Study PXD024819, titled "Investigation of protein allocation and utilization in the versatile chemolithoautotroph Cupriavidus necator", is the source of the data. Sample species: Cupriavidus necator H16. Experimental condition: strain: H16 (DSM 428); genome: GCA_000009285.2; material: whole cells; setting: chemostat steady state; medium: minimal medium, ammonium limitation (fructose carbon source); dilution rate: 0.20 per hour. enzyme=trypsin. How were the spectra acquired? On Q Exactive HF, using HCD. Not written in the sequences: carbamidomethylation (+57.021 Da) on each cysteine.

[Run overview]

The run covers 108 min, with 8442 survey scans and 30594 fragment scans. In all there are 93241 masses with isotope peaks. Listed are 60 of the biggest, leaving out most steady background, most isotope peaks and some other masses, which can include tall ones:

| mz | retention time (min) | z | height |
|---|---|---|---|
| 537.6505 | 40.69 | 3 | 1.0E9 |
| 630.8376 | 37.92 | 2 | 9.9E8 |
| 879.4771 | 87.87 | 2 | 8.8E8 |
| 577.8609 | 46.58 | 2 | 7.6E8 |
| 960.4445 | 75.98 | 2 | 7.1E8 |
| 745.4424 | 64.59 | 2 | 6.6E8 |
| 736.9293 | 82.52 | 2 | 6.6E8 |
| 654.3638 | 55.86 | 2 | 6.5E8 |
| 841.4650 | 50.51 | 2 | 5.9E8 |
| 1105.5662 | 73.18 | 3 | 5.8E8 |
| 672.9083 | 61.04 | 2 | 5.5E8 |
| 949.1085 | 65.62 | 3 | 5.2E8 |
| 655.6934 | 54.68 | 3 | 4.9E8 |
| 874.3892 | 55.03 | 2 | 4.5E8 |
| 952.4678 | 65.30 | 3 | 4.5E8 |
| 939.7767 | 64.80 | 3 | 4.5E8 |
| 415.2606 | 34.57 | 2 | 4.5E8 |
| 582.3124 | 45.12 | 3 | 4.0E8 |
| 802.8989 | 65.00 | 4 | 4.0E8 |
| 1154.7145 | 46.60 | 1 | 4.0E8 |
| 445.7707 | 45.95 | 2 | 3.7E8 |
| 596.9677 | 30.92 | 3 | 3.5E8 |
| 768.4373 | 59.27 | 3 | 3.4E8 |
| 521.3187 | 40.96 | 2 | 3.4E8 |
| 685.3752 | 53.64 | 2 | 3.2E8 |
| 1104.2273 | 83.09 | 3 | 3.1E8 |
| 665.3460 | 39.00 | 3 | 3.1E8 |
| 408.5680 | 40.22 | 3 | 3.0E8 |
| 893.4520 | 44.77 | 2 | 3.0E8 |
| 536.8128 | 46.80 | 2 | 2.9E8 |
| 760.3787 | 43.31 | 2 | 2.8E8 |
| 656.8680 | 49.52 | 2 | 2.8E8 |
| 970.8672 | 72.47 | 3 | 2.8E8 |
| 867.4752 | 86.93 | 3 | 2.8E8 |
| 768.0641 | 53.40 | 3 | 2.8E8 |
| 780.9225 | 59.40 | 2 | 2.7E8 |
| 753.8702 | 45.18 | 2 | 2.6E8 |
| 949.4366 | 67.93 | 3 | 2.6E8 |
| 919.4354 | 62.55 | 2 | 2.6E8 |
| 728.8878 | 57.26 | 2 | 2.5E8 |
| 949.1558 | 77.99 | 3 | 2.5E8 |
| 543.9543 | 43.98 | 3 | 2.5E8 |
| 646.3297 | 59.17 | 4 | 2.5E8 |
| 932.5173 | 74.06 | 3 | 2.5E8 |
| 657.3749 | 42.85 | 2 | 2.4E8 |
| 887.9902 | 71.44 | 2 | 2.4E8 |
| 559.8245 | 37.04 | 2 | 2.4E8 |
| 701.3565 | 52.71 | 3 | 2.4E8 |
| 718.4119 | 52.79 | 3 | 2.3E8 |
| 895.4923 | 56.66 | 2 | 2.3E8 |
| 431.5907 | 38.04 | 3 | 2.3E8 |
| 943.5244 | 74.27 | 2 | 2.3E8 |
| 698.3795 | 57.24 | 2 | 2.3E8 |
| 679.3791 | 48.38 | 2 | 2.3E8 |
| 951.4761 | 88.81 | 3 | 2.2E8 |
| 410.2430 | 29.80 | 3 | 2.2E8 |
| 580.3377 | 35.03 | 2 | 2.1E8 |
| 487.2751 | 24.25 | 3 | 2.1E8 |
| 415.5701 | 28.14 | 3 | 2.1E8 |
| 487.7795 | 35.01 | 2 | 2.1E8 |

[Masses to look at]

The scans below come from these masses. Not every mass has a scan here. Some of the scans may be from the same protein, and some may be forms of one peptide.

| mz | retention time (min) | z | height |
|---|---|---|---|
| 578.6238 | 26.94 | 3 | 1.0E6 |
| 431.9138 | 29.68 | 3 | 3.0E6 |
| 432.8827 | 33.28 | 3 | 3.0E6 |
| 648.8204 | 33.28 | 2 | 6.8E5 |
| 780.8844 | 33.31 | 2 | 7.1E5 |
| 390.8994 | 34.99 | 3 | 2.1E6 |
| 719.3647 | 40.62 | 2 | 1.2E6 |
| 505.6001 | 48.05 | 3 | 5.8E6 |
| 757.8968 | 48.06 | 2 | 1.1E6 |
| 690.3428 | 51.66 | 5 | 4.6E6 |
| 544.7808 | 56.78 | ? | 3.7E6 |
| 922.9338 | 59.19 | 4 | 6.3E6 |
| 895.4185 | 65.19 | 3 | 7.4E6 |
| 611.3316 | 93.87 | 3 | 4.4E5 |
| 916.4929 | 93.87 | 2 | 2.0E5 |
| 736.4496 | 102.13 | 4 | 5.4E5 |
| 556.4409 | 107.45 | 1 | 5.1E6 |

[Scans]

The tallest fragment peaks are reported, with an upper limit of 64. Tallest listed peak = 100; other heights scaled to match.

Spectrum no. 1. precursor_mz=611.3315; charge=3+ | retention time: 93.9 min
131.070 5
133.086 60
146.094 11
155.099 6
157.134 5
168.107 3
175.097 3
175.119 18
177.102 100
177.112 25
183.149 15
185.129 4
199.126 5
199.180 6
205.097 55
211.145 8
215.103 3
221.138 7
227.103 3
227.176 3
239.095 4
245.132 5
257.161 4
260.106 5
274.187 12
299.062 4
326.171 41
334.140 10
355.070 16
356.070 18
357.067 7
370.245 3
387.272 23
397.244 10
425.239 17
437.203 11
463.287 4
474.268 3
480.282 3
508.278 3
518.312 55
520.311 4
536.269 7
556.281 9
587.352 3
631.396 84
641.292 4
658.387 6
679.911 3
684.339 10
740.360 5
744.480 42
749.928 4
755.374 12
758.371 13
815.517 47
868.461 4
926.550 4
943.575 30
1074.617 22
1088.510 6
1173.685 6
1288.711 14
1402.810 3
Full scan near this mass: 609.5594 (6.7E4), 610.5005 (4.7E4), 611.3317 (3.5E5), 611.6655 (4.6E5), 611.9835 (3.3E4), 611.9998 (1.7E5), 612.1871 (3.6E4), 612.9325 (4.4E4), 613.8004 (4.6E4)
Candidate: GFEPLDVMQAILMLVR (confidence 0.99)
Fragment annotation:
131.070 5 ?
133.086 60 ?
146.094 11 ?
155.099 6 ?
157.134 5 int(AI-CO)
168.107 3 ?
175.097 3 ?
175.119 18 y(1)
177.102 100 a(2)
177.112 25 ?
183.149 15 int(PL-CO)
185.129 4 int(AI)
199.126 5 ?
199.180 6 int(IL-CO)
205.097 55 b(2)
211.145 8 int(PL)
215.103 3 int(DV)
221.138 7 ?
227.103 3 int(EP)
227.176 3 int(IL)
239.095 4 ?
245.132 5 int(LM)
257.161 4 y(2)-NH3
260.106 5 int(MQ)
274.187 12 y(2)
299.062 4 ?
326.171 41 int(PLD)
334.140 10 b(3)
355.070 16 ?
356.070 18 ?
357.067 7 ?
370.245 3 y(3)-NH3
387.272 23 y(3)
397.244 10 ?
425.239 17 int(PLDV)
437.203 11 ?
463.287 4 ?
474.268 3 ?
480.282 3 ?
508.278 3 ?
518.312 55 y(4)
520.311 4 ?
536.269 7 ?
556.281 9 int(PLDVM)
587.352 3 y(10)++
631.396 84 y(5)
641.292 4 b(6)-H2O
658.387 6 ?
679.911 3 ?
684.339 10 int(PLDVMQ)
740.360 5 b(7)-H2O
744.480 42 y(6)
749.928 4 y(13)++
755.374 12 ?
758.371 13 b(7)
815.517 47 y(7)
868.461 4 ?
926.550 4 y(8)-NH3
943.575 30 y(8)
1074.617 22 y(9)
1088.510 6 b(10)
1173.685 6 y(10)
1288.711 14 y(11)
1402.810 3 ?

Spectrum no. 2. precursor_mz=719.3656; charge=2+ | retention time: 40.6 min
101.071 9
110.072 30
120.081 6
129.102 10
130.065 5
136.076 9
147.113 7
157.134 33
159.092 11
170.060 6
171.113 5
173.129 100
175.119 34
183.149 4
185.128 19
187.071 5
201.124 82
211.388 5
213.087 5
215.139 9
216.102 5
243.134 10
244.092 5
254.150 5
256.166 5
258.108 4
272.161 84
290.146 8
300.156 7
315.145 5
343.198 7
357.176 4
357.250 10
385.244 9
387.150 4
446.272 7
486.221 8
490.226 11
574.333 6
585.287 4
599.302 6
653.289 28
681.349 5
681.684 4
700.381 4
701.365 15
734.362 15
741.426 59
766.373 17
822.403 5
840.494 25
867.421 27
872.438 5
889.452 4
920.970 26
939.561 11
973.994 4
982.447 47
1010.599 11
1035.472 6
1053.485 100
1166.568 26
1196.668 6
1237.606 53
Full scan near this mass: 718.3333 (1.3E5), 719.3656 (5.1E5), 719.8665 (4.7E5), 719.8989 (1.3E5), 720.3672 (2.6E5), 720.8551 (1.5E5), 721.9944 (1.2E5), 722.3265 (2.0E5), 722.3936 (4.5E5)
Candidate: TVAIADTIYAEDR (confidence 0.99)
Fragment annotation:
101.071 9 ?
110.072 30 ?
120.081 6 ?
129.102 10 ?
130.065 5 ?
136.076 9 Y immonium
147.113 7 ?
157.134 33 int(AI-CO)
159.092 11 ?
170.060 6 ?
171.113 5 int(VA)
173.129 100 a(2)
175.119 34 y(1)
183.149 4 ?
185.128 19 int(AI)
187.071 5 int(AD)
201.124 82 b(2)
211.388 5 ?
213.087 5 ?
215.139 9 int(TI)
216.102 5 ?
243.134 10 ?
244.092 5 ?
254.150 5 b(3)-H2O
256.166 5 int(AIA)
258.108 4 ?
272.161 84 b(3)
290.146 8 y(2)
300.156 7 int(IAD)
315.145 5 ?
343.198 7 ?
357.176 4 ?
357.250 10 a(4)
385.244 9 b(4)
387.150 4 ?
446.272 7 ?
486.221 8 ?
490.226 11 y(4)
574.333 6 ?
585.287 4 ?
599.302 6 ?
653.289 28 y(5)
681.349 5 ?
681.684 4 ?
700.381 4 ?
701.365 15 ?
734.362 15 ?
741.426 59 ?
766.373 17 y(6)
822.403 5 ?
840.494 25 ?
867.421 27 y(7)
872.438 5 ?
889.452 4 ?
920.970 26 ?
939.561 11 ?
973.994 4 ?
982.447 47 y(8)
1010.599 11 ?
1035.472 6 y(9)-H2O
1053.485 100 y(9)
1166.568 26 y(10)
1196.668 6 ?
1237.606 53 y(11)

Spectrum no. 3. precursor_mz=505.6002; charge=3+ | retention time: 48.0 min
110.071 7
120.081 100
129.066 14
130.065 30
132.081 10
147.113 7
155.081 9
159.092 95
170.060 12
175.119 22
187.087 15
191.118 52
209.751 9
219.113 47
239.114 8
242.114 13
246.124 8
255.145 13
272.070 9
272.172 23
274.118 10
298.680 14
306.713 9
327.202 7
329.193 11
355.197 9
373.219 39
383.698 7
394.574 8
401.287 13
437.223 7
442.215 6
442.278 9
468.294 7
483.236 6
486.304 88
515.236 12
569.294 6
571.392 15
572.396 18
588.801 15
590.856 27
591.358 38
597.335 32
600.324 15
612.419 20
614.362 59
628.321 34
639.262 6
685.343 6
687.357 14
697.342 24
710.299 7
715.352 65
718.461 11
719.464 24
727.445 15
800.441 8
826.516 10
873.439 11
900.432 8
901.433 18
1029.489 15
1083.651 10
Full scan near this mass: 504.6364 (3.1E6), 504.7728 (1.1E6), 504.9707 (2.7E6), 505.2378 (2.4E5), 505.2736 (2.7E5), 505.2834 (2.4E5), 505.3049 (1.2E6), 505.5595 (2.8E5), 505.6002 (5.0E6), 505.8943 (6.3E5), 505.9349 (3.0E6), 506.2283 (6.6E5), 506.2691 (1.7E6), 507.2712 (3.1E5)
Candidate: DRWGLSWQITPR (confidence 0.99)
Fragment annotation:
110.071 7 ?
120.081 100 ?
129.066 14 ?
130.065 30 ?
132.081 10 ?
147.113 7 ?
155.081 9 ?
159.092 95 W immonium
170.060 12 ?
175.119 22 y(1)
187.087 15 ?
191.118 52 ?
209.751 9 ?
219.113 47 ?
239.114 8 ?
242.114 13 ?
246.124 8 int(SW-CO)
255.145 13 y(2)-NH3
272.070 9 ?
272.172 23 y(2)
274.118 10 int(SW)
298.680 14 y(5)-H2O++
306.713 9 ?
327.202 7 ?
329.193 11 ?
355.197 9 ?
373.219 39 y(3)
383.698 7 ?
394.574 8 ?
401.287 13 ?
437.223 7 ?
442.215 6 b(7)-H2O++
442.278 9 ?
468.294 7 y(4)-H2O
483.236 6 ?
486.304 88 y(4)
515.236 12 b(4)
569.294 6 ?
571.392 15 ?
572.396 18 ?
588.801 15 ?
590.856 27 ?
591.358 38 ?
597.335 32 y(5)-NH3
600.324 15 a(5)
612.419 20 ?
614.362 59 y(5)
628.321 34 b(5)
639.262 6 ?
685.343 6 ?
687.357 14 a(6)
697.342 24 b(6)-H2O
710.299 7 ?
715.352 65 b(6)
718.461 11 ?
719.464 24 ?
727.445 15 ?
800.441 8 y(6)
826.516 10 ?
873.439 11 a(7)
900.432 8 ?
901.433 18 b(7)
1029.489 15 b(8)
1083.651 10 ?
Likely interfering peptide: AFLPGSLVDVRPIK/3 at m/z 504.64, with 147.113 = y(1); 219.113 = b(2); 612.419 = y(5); 727.445 = y(6); 826.516 = y(7); 1083.651 = y(10)

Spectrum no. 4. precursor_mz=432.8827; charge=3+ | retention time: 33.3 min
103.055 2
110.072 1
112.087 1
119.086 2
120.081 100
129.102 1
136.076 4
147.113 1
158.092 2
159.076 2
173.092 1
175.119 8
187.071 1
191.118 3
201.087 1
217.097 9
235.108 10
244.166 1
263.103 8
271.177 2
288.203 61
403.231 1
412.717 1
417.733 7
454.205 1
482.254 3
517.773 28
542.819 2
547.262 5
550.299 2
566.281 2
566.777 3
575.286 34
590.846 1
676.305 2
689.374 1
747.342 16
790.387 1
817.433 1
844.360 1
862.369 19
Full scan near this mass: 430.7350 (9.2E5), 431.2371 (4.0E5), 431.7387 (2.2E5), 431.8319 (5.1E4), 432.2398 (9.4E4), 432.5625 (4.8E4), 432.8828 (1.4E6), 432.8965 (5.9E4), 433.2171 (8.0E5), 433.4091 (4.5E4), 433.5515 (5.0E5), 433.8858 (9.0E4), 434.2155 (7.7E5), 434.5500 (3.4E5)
Candidate: FDAEQRFDLR (confidence 0.99)
Fragment annotation:
103.055 2 ?
110.072 1 ?
112.087 1 R-NH3 immonium
119.086 2 ?
120.081 100 F immonium
129.102 1 ?
136.076 4 ?
147.113 1 ?
158.092 2 y(1)-NH3
159.076 2 int(DA-CO)
173.092 1 int(AE-CO)
175.119 8 y(1)
187.071 1 int(DA)
191.118 3 ?
201.087 1 int(AE)
217.097 9 ?
235.108 10 a(2)
244.166 1 ?
263.103 8 b(2)
271.177 2 y(2)-NH3
288.203 61 y(2)
403.231 1 y(3)
412.717 1 ?
417.733 7 y(6)++
454.205 1 ?
482.254 3 y(7)++
517.773 28 y(8)++
542.819 2 ?
547.262 5 int(QRFD)
550.299 2 y(4)
566.281 2 y(9)-H2O++
566.777 3 y(9)-NH3++
575.286 34 y(9)++
590.846 1 ?
676.305 2 ?
689.374 1 y(5)-NH3
747.342 16 b(6)
790.387 1 ?
817.433 1 y(6)-NH3
844.360 1 ?
862.369 19 ?

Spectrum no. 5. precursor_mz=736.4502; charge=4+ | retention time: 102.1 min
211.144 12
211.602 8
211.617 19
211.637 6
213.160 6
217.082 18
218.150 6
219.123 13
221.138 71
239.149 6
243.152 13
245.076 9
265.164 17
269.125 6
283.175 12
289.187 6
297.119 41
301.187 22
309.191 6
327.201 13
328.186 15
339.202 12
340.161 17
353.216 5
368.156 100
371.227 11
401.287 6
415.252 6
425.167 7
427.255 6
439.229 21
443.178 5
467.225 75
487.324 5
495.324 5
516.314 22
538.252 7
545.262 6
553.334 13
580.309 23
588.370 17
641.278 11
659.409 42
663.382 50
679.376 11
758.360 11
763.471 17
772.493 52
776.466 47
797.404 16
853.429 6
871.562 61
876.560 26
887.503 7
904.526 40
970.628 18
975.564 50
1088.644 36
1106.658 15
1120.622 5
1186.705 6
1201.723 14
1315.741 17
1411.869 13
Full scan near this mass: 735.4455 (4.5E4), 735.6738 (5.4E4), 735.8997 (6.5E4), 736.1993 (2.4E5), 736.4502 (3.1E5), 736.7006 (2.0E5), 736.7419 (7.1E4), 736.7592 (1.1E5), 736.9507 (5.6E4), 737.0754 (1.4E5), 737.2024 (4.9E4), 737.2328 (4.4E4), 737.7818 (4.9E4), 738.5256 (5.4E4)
Candidate: none found

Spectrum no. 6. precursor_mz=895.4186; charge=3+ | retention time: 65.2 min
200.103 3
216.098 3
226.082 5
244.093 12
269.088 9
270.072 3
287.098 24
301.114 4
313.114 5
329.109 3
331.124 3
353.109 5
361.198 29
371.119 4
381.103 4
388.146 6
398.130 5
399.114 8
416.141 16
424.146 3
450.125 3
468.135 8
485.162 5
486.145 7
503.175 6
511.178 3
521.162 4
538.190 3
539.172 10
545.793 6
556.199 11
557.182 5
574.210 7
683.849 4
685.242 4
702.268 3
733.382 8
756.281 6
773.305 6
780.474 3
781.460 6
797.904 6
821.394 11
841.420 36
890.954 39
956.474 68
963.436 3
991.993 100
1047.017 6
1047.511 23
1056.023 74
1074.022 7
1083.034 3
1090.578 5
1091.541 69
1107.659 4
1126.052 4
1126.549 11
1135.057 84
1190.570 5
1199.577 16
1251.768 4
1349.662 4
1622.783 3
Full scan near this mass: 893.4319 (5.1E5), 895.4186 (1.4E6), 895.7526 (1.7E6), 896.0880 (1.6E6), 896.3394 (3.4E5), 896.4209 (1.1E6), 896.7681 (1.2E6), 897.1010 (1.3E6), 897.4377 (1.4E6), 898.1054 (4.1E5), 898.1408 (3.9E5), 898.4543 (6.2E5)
Candidate: DGNESAQAMVSEVFELRPSFEWR (confidence 0.99)
Fragment annotation:
200.103 3 int(AQ)
216.098 3 int(NE-CO)
226.082 5 int(NE-H2O)
244.093 12 int(NE)
269.088 9 b(3)-H2O
270.072 3 b(3)-NH3
287.098 24 b(3)
301.114 4 int(GNE)
313.114 5 int(NES-H2O)
329.109 3 ?
331.124 3 int(NES)
353.109 5 ?
361.198 29 y(2)
371.119 4 ?
381.103 4 ?
388.146 6 a(4)
398.130 5 b(4)-H2O
399.114 8 b(4)-NH3
416.141 16 b(4)
424.146 3 ?
450.125 3 ?
468.135 8 ?
485.162 5 b(5)-H2O
486.145 7 b(5)-NH3
503.175 6 b(5)
511.178 3 ?
521.162 4 ?
538.190 3 ?
539.172 10 ?
545.793 6 y(8)++
556.199 11 b(6)-H2O
557.182 5 b(6)-NH3
574.210 7 b(6)
683.849 4 y(10)++
685.242 4 b(7)-NH3
702.268 3 b(7)
733.382 8 y(11)++
756.281 6 b(8)-NH3
773.305 6 b(8)
780.474 3 ?
781.460 6 ?
797.904 6 y(12)++
821.394 11 y(6)
841.420 36 y(13)++
890.954 39 y(14)++
956.474 68 y(15)++
963.436 3 ?
991.993 100 y(16)++
1047.017 6 y(17)-H2O++
1047.511 23 y(17)-NH3++
1056.023 74 y(17)++
1074.022 7 ?
1083.034 3 y(18)-NH3++
1090.578 5 y(8)
1091.541 69 y(18)++
1107.659 4 ?
1126.052 4 y(19)-H2O++
1126.549 11 y(19)-NH3++
1135.057 84 y(19)++
1190.570 5 y(20)-H2O++
1199.577 16 y(20)++
1251.768 4 ?
1349.662 4 y(10)-NH3
1622.783 3 ?

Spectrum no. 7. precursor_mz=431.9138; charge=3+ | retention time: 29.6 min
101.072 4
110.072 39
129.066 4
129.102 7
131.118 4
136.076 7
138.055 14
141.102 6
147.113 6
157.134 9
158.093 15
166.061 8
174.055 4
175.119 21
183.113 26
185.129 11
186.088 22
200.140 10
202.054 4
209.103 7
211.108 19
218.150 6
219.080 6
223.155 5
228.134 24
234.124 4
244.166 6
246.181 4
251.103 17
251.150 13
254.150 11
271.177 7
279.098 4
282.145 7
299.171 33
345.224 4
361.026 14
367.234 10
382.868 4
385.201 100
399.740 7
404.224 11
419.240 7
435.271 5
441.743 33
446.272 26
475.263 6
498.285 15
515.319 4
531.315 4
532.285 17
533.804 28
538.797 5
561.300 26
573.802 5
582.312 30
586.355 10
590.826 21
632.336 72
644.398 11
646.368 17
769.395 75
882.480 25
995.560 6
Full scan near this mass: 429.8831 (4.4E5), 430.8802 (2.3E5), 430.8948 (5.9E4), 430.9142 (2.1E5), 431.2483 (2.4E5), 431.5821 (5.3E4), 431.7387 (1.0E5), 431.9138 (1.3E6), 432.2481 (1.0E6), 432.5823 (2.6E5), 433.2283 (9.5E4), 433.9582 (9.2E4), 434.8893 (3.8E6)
Candidate: LNALIHADTAVR (confidence 0.99)
Fragment annotation:
101.072 4 ?
110.072 39 H immonium
129.066 4 ?
129.102 7 ?
131.118 4 ?
136.076 7 ?
138.055 14 ?
141.102 6 ?
147.113 6 ?
157.134 9 int(AL-CO)
158.093 15 y(1)-NH3
166.061 8 ?
174.055 4 ?
175.119 21 y(1)
183.113 26 ?
185.129 11 int(AL)
186.088 22 int(NA)
200.140 10 a(2)
202.054 4 ?
209.103 7 int(HA)
211.108 19 b(2)-NH3
218.150 6 ?
219.080 6 ?
223.155 5 int(IH-CO)
228.134 24 b(2)
234.124 4 ?
244.166 6 ?
246.181 4 ?
251.103 17 ?
251.150 13 int(IH)
254.150 11 ?
271.177 7 a(3)
279.098 4 ?
282.145 7 b(3)-NH3
299.171 33 b(3)
345.224 4 y(3)
361.026 14 ?
367.234 10 ?
382.868 4 ?
385.201 100 y(7)++
399.740 7 ?
404.224 11 ?
419.240 7 ?
435.271 5 int(ALIH)
441.743 33 y(8)++
446.272 26 y(4)
475.263 6 b(9)++
498.285 15 y(9)++
515.319 4 ?
531.315 4 ?
532.285 17 ?
533.804 28 y(10)++
538.797 5 ?
561.300 26 y(5)
573.802 5 ?
582.312 30 y(11)-NH3++
586.355 10 ?
590.826 21 y(11)++
632.336 72 y(6)
644.398 11 ?
646.368 17 ?
769.395 75 y(7)
882.480 25 y(8)
995.560 6 y(9)

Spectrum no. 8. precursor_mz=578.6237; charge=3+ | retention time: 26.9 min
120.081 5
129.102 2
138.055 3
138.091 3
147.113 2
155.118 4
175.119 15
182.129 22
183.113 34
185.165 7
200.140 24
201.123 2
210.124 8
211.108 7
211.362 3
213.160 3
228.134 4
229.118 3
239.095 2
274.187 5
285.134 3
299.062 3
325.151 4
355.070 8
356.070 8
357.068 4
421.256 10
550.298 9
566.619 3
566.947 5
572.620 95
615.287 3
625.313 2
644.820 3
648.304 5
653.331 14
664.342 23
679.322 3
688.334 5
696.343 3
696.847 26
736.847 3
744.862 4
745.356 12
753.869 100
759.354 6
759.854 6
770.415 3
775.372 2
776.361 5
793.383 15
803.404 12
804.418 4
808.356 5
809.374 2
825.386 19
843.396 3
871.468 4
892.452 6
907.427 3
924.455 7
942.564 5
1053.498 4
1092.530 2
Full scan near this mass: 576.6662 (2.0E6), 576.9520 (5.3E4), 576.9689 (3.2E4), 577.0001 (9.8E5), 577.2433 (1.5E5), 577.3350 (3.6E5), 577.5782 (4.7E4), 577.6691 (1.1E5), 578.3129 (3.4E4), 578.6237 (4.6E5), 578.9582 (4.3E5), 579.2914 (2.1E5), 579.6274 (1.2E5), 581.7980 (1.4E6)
Candidate: QVNSGRAEVENEFVR (confidence 0.99)
Fragment annotation:
120.081 5 F immonium
129.102 2 ?
138.055 3 ?
138.091 3 ?
147.113 2 ?
155.118 4 ?
175.119 15 y(1)
182.129 22 ?
183.113 34 ?
185.165 7 ?
200.140 24 a(2)
201.123 2 int(EV-CO)
210.124 8 b(2)-H2O
211.108 7 b(2)-NH3
211.362 3 ?
213.160 3 ?
228.134 4 b(2)
229.118 3 int(EV)
239.095 2 ?
274.187 5 y(2)
285.134 3 ?
299.062 3 ?
325.151 4 b(3)-NH3
355.070 8 ?
356.070 8 ?
357.068 4 ?
421.256 10 y(3)
550.298 9 y(4)
566.619 3 ?
566.947 5 ?
572.620 95 precursor-H2O+++
615.287 3 ?
625.313 2 ?
644.820 3 y(11)-NH3++
648.304 5 b(12)-H2O++
653.331 14 y(11)++
664.342 23 y(5)
679.322 3 ?
688.334 5 y(12)-NH3++
696.343 3 b(7)-NH3
696.847 26 y(12)++
736.847 3 ?
744.862 4 y(13)-H2O++
745.356 12 y(13)-NH3++
753.869 100 y(13)++
759.354 6 ?
759.854 6 ?
770.415 3 ?
775.372 2 y(6)-H2O
776.361 5 y(6)-NH3
793.383 15 y(6)
803.404 12 y(14)++
804.418 4 ?
808.356 5 ?
809.374 2 ?
825.386 19 b(8)-NH3
843.396 3 ?
871.468 4 ?
892.452 6 y(7)
907.427 3 ?
924.455 7 b(9)-NH3
942.564 5 ?
1053.498 4 b(10)-NH3
1092.530 2 y(9)

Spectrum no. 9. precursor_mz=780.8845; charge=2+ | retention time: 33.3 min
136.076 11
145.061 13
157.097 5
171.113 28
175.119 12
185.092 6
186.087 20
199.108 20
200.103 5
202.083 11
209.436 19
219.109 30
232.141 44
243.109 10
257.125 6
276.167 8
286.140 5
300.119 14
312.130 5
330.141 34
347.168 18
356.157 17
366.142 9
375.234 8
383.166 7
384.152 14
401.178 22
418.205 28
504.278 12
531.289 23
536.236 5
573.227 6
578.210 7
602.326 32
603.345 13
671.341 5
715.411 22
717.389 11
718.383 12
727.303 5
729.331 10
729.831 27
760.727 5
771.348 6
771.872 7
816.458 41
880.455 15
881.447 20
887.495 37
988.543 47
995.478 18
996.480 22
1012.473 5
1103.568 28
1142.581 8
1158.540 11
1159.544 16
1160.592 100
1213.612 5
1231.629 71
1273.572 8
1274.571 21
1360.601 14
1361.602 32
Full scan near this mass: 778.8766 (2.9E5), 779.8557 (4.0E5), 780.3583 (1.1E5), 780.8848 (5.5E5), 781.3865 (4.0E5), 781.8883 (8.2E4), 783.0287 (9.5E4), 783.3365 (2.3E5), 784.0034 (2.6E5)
Candidate: SGGQAGDTATLALADGR (confidence 0.99)
Fragment annotation:
136.076 11 ?
145.061 13 b(2)
157.097 5 ?
171.113 28 ?
175.119 12 y(1)
185.092 6 ?
186.087 20 int(GQ)
199.108 20 ?
200.103 5 int(QA)
202.083 11 b(3)
209.436 19 ?
219.109 30 ?
232.141 44 y(2)
243.109 10 int(GGQ)
257.125 6 int(GQA)
276.167 8 ?
286.140 5 ?
300.119 14 ?
312.130 5 b(4)-H2O
330.141 34 b(4)
347.168 18 y(3)
356.157 17 ?
366.142 9 ?
375.234 8 ?
383.166 7 b(5)-H2O
384.152 14 b(5)-NH3
401.178 22 b(5)
418.205 28 y(4)
504.278 12 ?
531.289 23 y(5)
536.236 5 ?
573.227 6 b(7)
578.210 7 ?
602.326 32 y(6)
603.345 13 ?
671.341 5 y(14)-H2O++
715.411 22 y(7)
717.389 11 ?
718.383 12 ?
727.303 5 b(9)-H2O
729.331 10 ?
729.831 27 ?
760.727 5 ?
771.348 6 ?
771.872 7 precursor-H2O++
816.458 41 y(8)
880.455 15 ?
881.447 20 ?
887.495 37 y(9)
988.543 47 y(10)
995.478 18 ?
996.480 22 ?
1012.473 5 b(12)-H2O
1103.568 28 y(11)
1142.581 8 y(12)-H2O
1158.540 11 ?
1159.544 16 ?
1160.592 100 y(12)
1213.612 5 y(13)-H2O
1231.629 71 y(13)
1273.572 8 ?
1274.571 21 ?
1360.601 14 ?
1361.602 32 ?

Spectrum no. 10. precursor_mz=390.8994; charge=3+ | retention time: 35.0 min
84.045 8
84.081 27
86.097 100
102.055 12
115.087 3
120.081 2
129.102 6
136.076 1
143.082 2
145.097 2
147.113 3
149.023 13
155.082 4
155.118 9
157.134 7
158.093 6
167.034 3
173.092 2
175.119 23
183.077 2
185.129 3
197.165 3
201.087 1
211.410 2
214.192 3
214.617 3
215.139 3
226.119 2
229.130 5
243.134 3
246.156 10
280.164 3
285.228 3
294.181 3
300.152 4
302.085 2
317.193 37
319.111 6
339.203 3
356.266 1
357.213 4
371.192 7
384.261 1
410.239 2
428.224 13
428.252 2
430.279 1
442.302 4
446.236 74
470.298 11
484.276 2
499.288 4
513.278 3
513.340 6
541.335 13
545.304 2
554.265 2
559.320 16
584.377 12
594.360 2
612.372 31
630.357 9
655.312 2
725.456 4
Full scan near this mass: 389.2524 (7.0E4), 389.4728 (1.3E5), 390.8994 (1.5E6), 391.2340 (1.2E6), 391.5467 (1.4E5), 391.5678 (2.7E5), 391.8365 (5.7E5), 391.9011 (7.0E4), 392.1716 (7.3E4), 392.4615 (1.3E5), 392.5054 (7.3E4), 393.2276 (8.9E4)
Candidate: KIDIAAIEAAR (confidence 0.99)
Fragment annotation:
84.045 8 E-H2O immonium
84.081 27 K-NH3 immonium
86.097 100 L/I immonium
102.055 12 E immonium
115.087 3 int(AA-CO)
120.081 2 ?
129.102 6 ?
136.076 1 ?
143.082 2 int(AA)
145.097 2 ?
147.113 3 ?
149.023 13 ?
155.082 4 ?
155.118 9 ?
157.134 7 int(IA-CO)
158.093 6 y(1)-NH3
167.034 3 ?
173.092 2 int(EA-CO)
175.119 23 y(1)
183.077 2 int(EA-H2O)
185.129 3 int(IA)
197.165 3 ?
201.087 1 int(EA)
211.410 2 ?
214.192 3 a(2)
214.617 3 y(4)-H2O++
215.139 3 int(IE-CO)
226.119 2 ?
229.130 5 y(2)-NH3
243.134 3 int(IE)
246.156 10 y(2)
280.164 3 y(5)++
285.228 3 ?
294.181 3 ?
300.152 4 ?
302.085 2 ?
317.193 37 y(3)
319.111 6 ?
339.203 3 b(3)-H2O
356.266 1 ?
357.213 4 b(3)
371.192 7 int(DIAA)
384.261 1 ?
410.239 2 ?
428.224 13 y(4)-H2O
428.252 2 ?
430.279 1 ?
442.302 4 a(4)
446.236 74 y(4)
470.298 11 b(4)
484.276 2 ?
499.288 4 ?
513.278 3 ?
513.340 6 a(5)
541.335 13 b(5)
545.304 2 ?
554.265 2 ?
559.320 16 y(5)
584.377 12 a(6)
594.360 2 b(6)-H2O
612.372 31 b(6)
630.357 9 y(6)
655.312 2 ?
725.456 4 b(7)

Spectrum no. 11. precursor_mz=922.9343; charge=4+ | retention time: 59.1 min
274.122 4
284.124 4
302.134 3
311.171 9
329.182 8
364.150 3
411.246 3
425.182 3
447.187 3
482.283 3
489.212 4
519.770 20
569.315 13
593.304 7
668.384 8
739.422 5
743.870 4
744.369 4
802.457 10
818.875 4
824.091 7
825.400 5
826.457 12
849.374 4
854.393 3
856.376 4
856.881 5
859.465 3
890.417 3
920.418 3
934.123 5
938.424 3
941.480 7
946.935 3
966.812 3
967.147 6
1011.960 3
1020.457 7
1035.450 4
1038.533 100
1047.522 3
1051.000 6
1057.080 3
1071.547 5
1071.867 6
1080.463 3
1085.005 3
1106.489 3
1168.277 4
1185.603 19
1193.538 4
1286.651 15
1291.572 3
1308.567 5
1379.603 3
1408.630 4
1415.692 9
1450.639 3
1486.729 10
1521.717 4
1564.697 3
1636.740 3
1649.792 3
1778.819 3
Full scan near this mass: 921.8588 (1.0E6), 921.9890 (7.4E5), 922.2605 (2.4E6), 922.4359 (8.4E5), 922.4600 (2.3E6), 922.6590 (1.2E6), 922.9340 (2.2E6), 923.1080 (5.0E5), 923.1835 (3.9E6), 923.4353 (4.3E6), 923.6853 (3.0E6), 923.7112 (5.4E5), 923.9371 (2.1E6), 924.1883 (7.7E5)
Candidate: NTICLWYDRDALDAANFYAETFPDSAVSAVHR (confidence 0.99)
Fragment annotation:
274.122 4 int(IC)
284.124 4 int(AET-H2O)
302.134 3 int(AET)
311.171 9 b(3)-H2O
329.182 8 b(3)
364.150 3 int(YAE)
411.246 3 y(3)
425.182 3 int(NFY)
447.187 3 int(FPDS)
482.283 3 y(4)
489.212 4 b(4)
519.770 20 y(10)++
569.315 13 y(5)
593.304 7 y(11)++
668.384 8 y(6)
739.422 5 y(7)
743.870 4 y(14)++
744.369 4 y(14)++ iso1
802.457 10 ?
818.875 4 b(13)++
824.091 7 ?
825.400 5 y(15)++
826.457 12 y(8)
849.374 4 ?
854.393 3 b(14)++
856.376 4 ?
856.881 5 ?
859.465 3 ?
890.417 3 y(16)-NH3++
920.418 3 ?
934.123 5 ?
938.424 3 b(16)-NH3++
941.480 7 y(9)
946.935 3 b(16)++
966.812 3 ?
967.147 6 ?
1011.960 3 b(17)-NH3++
1020.457 7 ?
1035.450 4 ?
1038.533 100 y(10)
1047.522 3 ?
1051.000 6 ?
1057.080 3 ?
1071.547 5 ?
1071.867 6 ?
1080.463 3 ?
1085.005 3 ?
1106.489 3 ?
1168.277 4 ?
1185.603 19 y(11)
1193.538 4 ?
1286.651 15 y(12)
1291.572 3 ?
1308.567 5 ?
1379.603 3 ?
1408.630 4 b(11)
1415.692 9 y(13)
1450.639 3 ?
1486.729 10 y(14)
1521.717 4 b(12)
1564.697 3 ?
1636.740 3 b(13)
1649.792 3 y(15)
1778.819 3 b(15)

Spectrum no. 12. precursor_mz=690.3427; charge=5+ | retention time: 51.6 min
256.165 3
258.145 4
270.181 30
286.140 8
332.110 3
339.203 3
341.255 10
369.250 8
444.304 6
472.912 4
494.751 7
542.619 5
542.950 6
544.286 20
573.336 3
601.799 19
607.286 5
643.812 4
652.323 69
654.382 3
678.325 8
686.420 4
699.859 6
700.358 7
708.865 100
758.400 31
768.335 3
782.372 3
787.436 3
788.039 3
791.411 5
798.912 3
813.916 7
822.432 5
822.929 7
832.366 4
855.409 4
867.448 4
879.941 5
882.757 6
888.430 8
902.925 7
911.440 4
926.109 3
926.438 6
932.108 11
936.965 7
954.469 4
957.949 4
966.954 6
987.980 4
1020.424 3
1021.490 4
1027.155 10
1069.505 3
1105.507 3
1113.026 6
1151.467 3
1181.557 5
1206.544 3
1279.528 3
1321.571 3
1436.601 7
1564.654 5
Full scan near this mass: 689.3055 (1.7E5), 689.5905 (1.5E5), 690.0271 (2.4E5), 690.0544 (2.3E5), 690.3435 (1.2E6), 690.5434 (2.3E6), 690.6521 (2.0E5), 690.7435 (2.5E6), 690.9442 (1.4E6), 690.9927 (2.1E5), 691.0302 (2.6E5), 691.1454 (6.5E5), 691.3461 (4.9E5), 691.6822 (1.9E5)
Candidate: unidentified

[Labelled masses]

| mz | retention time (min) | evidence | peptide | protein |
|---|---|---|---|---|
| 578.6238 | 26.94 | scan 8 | QVNSGRAEVENEFVR | hypD |
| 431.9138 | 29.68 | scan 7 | LNALIHADTAVR | Alanyl-tRNA editing protein (Q0K8D4) |
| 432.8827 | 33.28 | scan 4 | FDAEQRFDLR | hypD |
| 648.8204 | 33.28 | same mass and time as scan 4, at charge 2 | FDAEQRFDLR | hypD |
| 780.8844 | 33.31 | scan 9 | SGGQAGDTATLALADGR | Alanyl-tRNA editing protein (Q0K8D4) |
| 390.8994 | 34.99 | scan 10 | KIDIAAIEAAR | 3-Demethylubiquinone-9 3-methyltransferase (Q0KB40) |
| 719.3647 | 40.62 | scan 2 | TVAIADTIYAEDR | Alanyl-tRNA editing protein (Q0K8D4) |
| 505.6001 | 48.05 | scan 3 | DRWGLSWQITPR | 3-Demethylubiquinone-9 3-methyltransferase (Q0KB40) |
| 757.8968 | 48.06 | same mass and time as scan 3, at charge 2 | DRWGLSWQITPR | 3-Demethylubiquinone-9 3-methyltransferase (Q0KB40) |
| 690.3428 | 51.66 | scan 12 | unknown | - |
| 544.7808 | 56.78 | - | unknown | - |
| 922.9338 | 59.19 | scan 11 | NTICLWYDRDALDAANFYAETFPDSAVSAVHR | 3-Demethylubiquinone-9 3-methyltransferase (Q0KB40) |
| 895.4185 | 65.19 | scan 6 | DGNESAQAMVSEVFELRPSFEWR | hypD |
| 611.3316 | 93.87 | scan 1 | GFEPLDVMQAILMLVR | hypD |
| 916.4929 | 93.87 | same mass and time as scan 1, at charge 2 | GFEPLDVMQAILMLVR | hypD |
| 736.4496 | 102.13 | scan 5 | unknown | - |
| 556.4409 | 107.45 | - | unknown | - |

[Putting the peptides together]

- Scans 1, 4, 6 and 8: 4 peptides of Hydrogenase maturation factor HypD (hypD, P31903). These scans cover residues 228-258, 263-285 and 304-313 of its 379 residues.
- Scans 2, 7 and 9: 3 peptides of Alanyl-tRNA editing protein (H16_A2657, Q0K8D4). These scans cover residues 40-69 and 149-160 of its 237 residues.
- Scans 3, 10 and 11: 3 peptides of 3-Demethylubiquinone-9 3-methyltransferase (H16_A1649, Q0KB40). These scans cover residues 5-36, 110-121 and 147-157 of its 163 residues.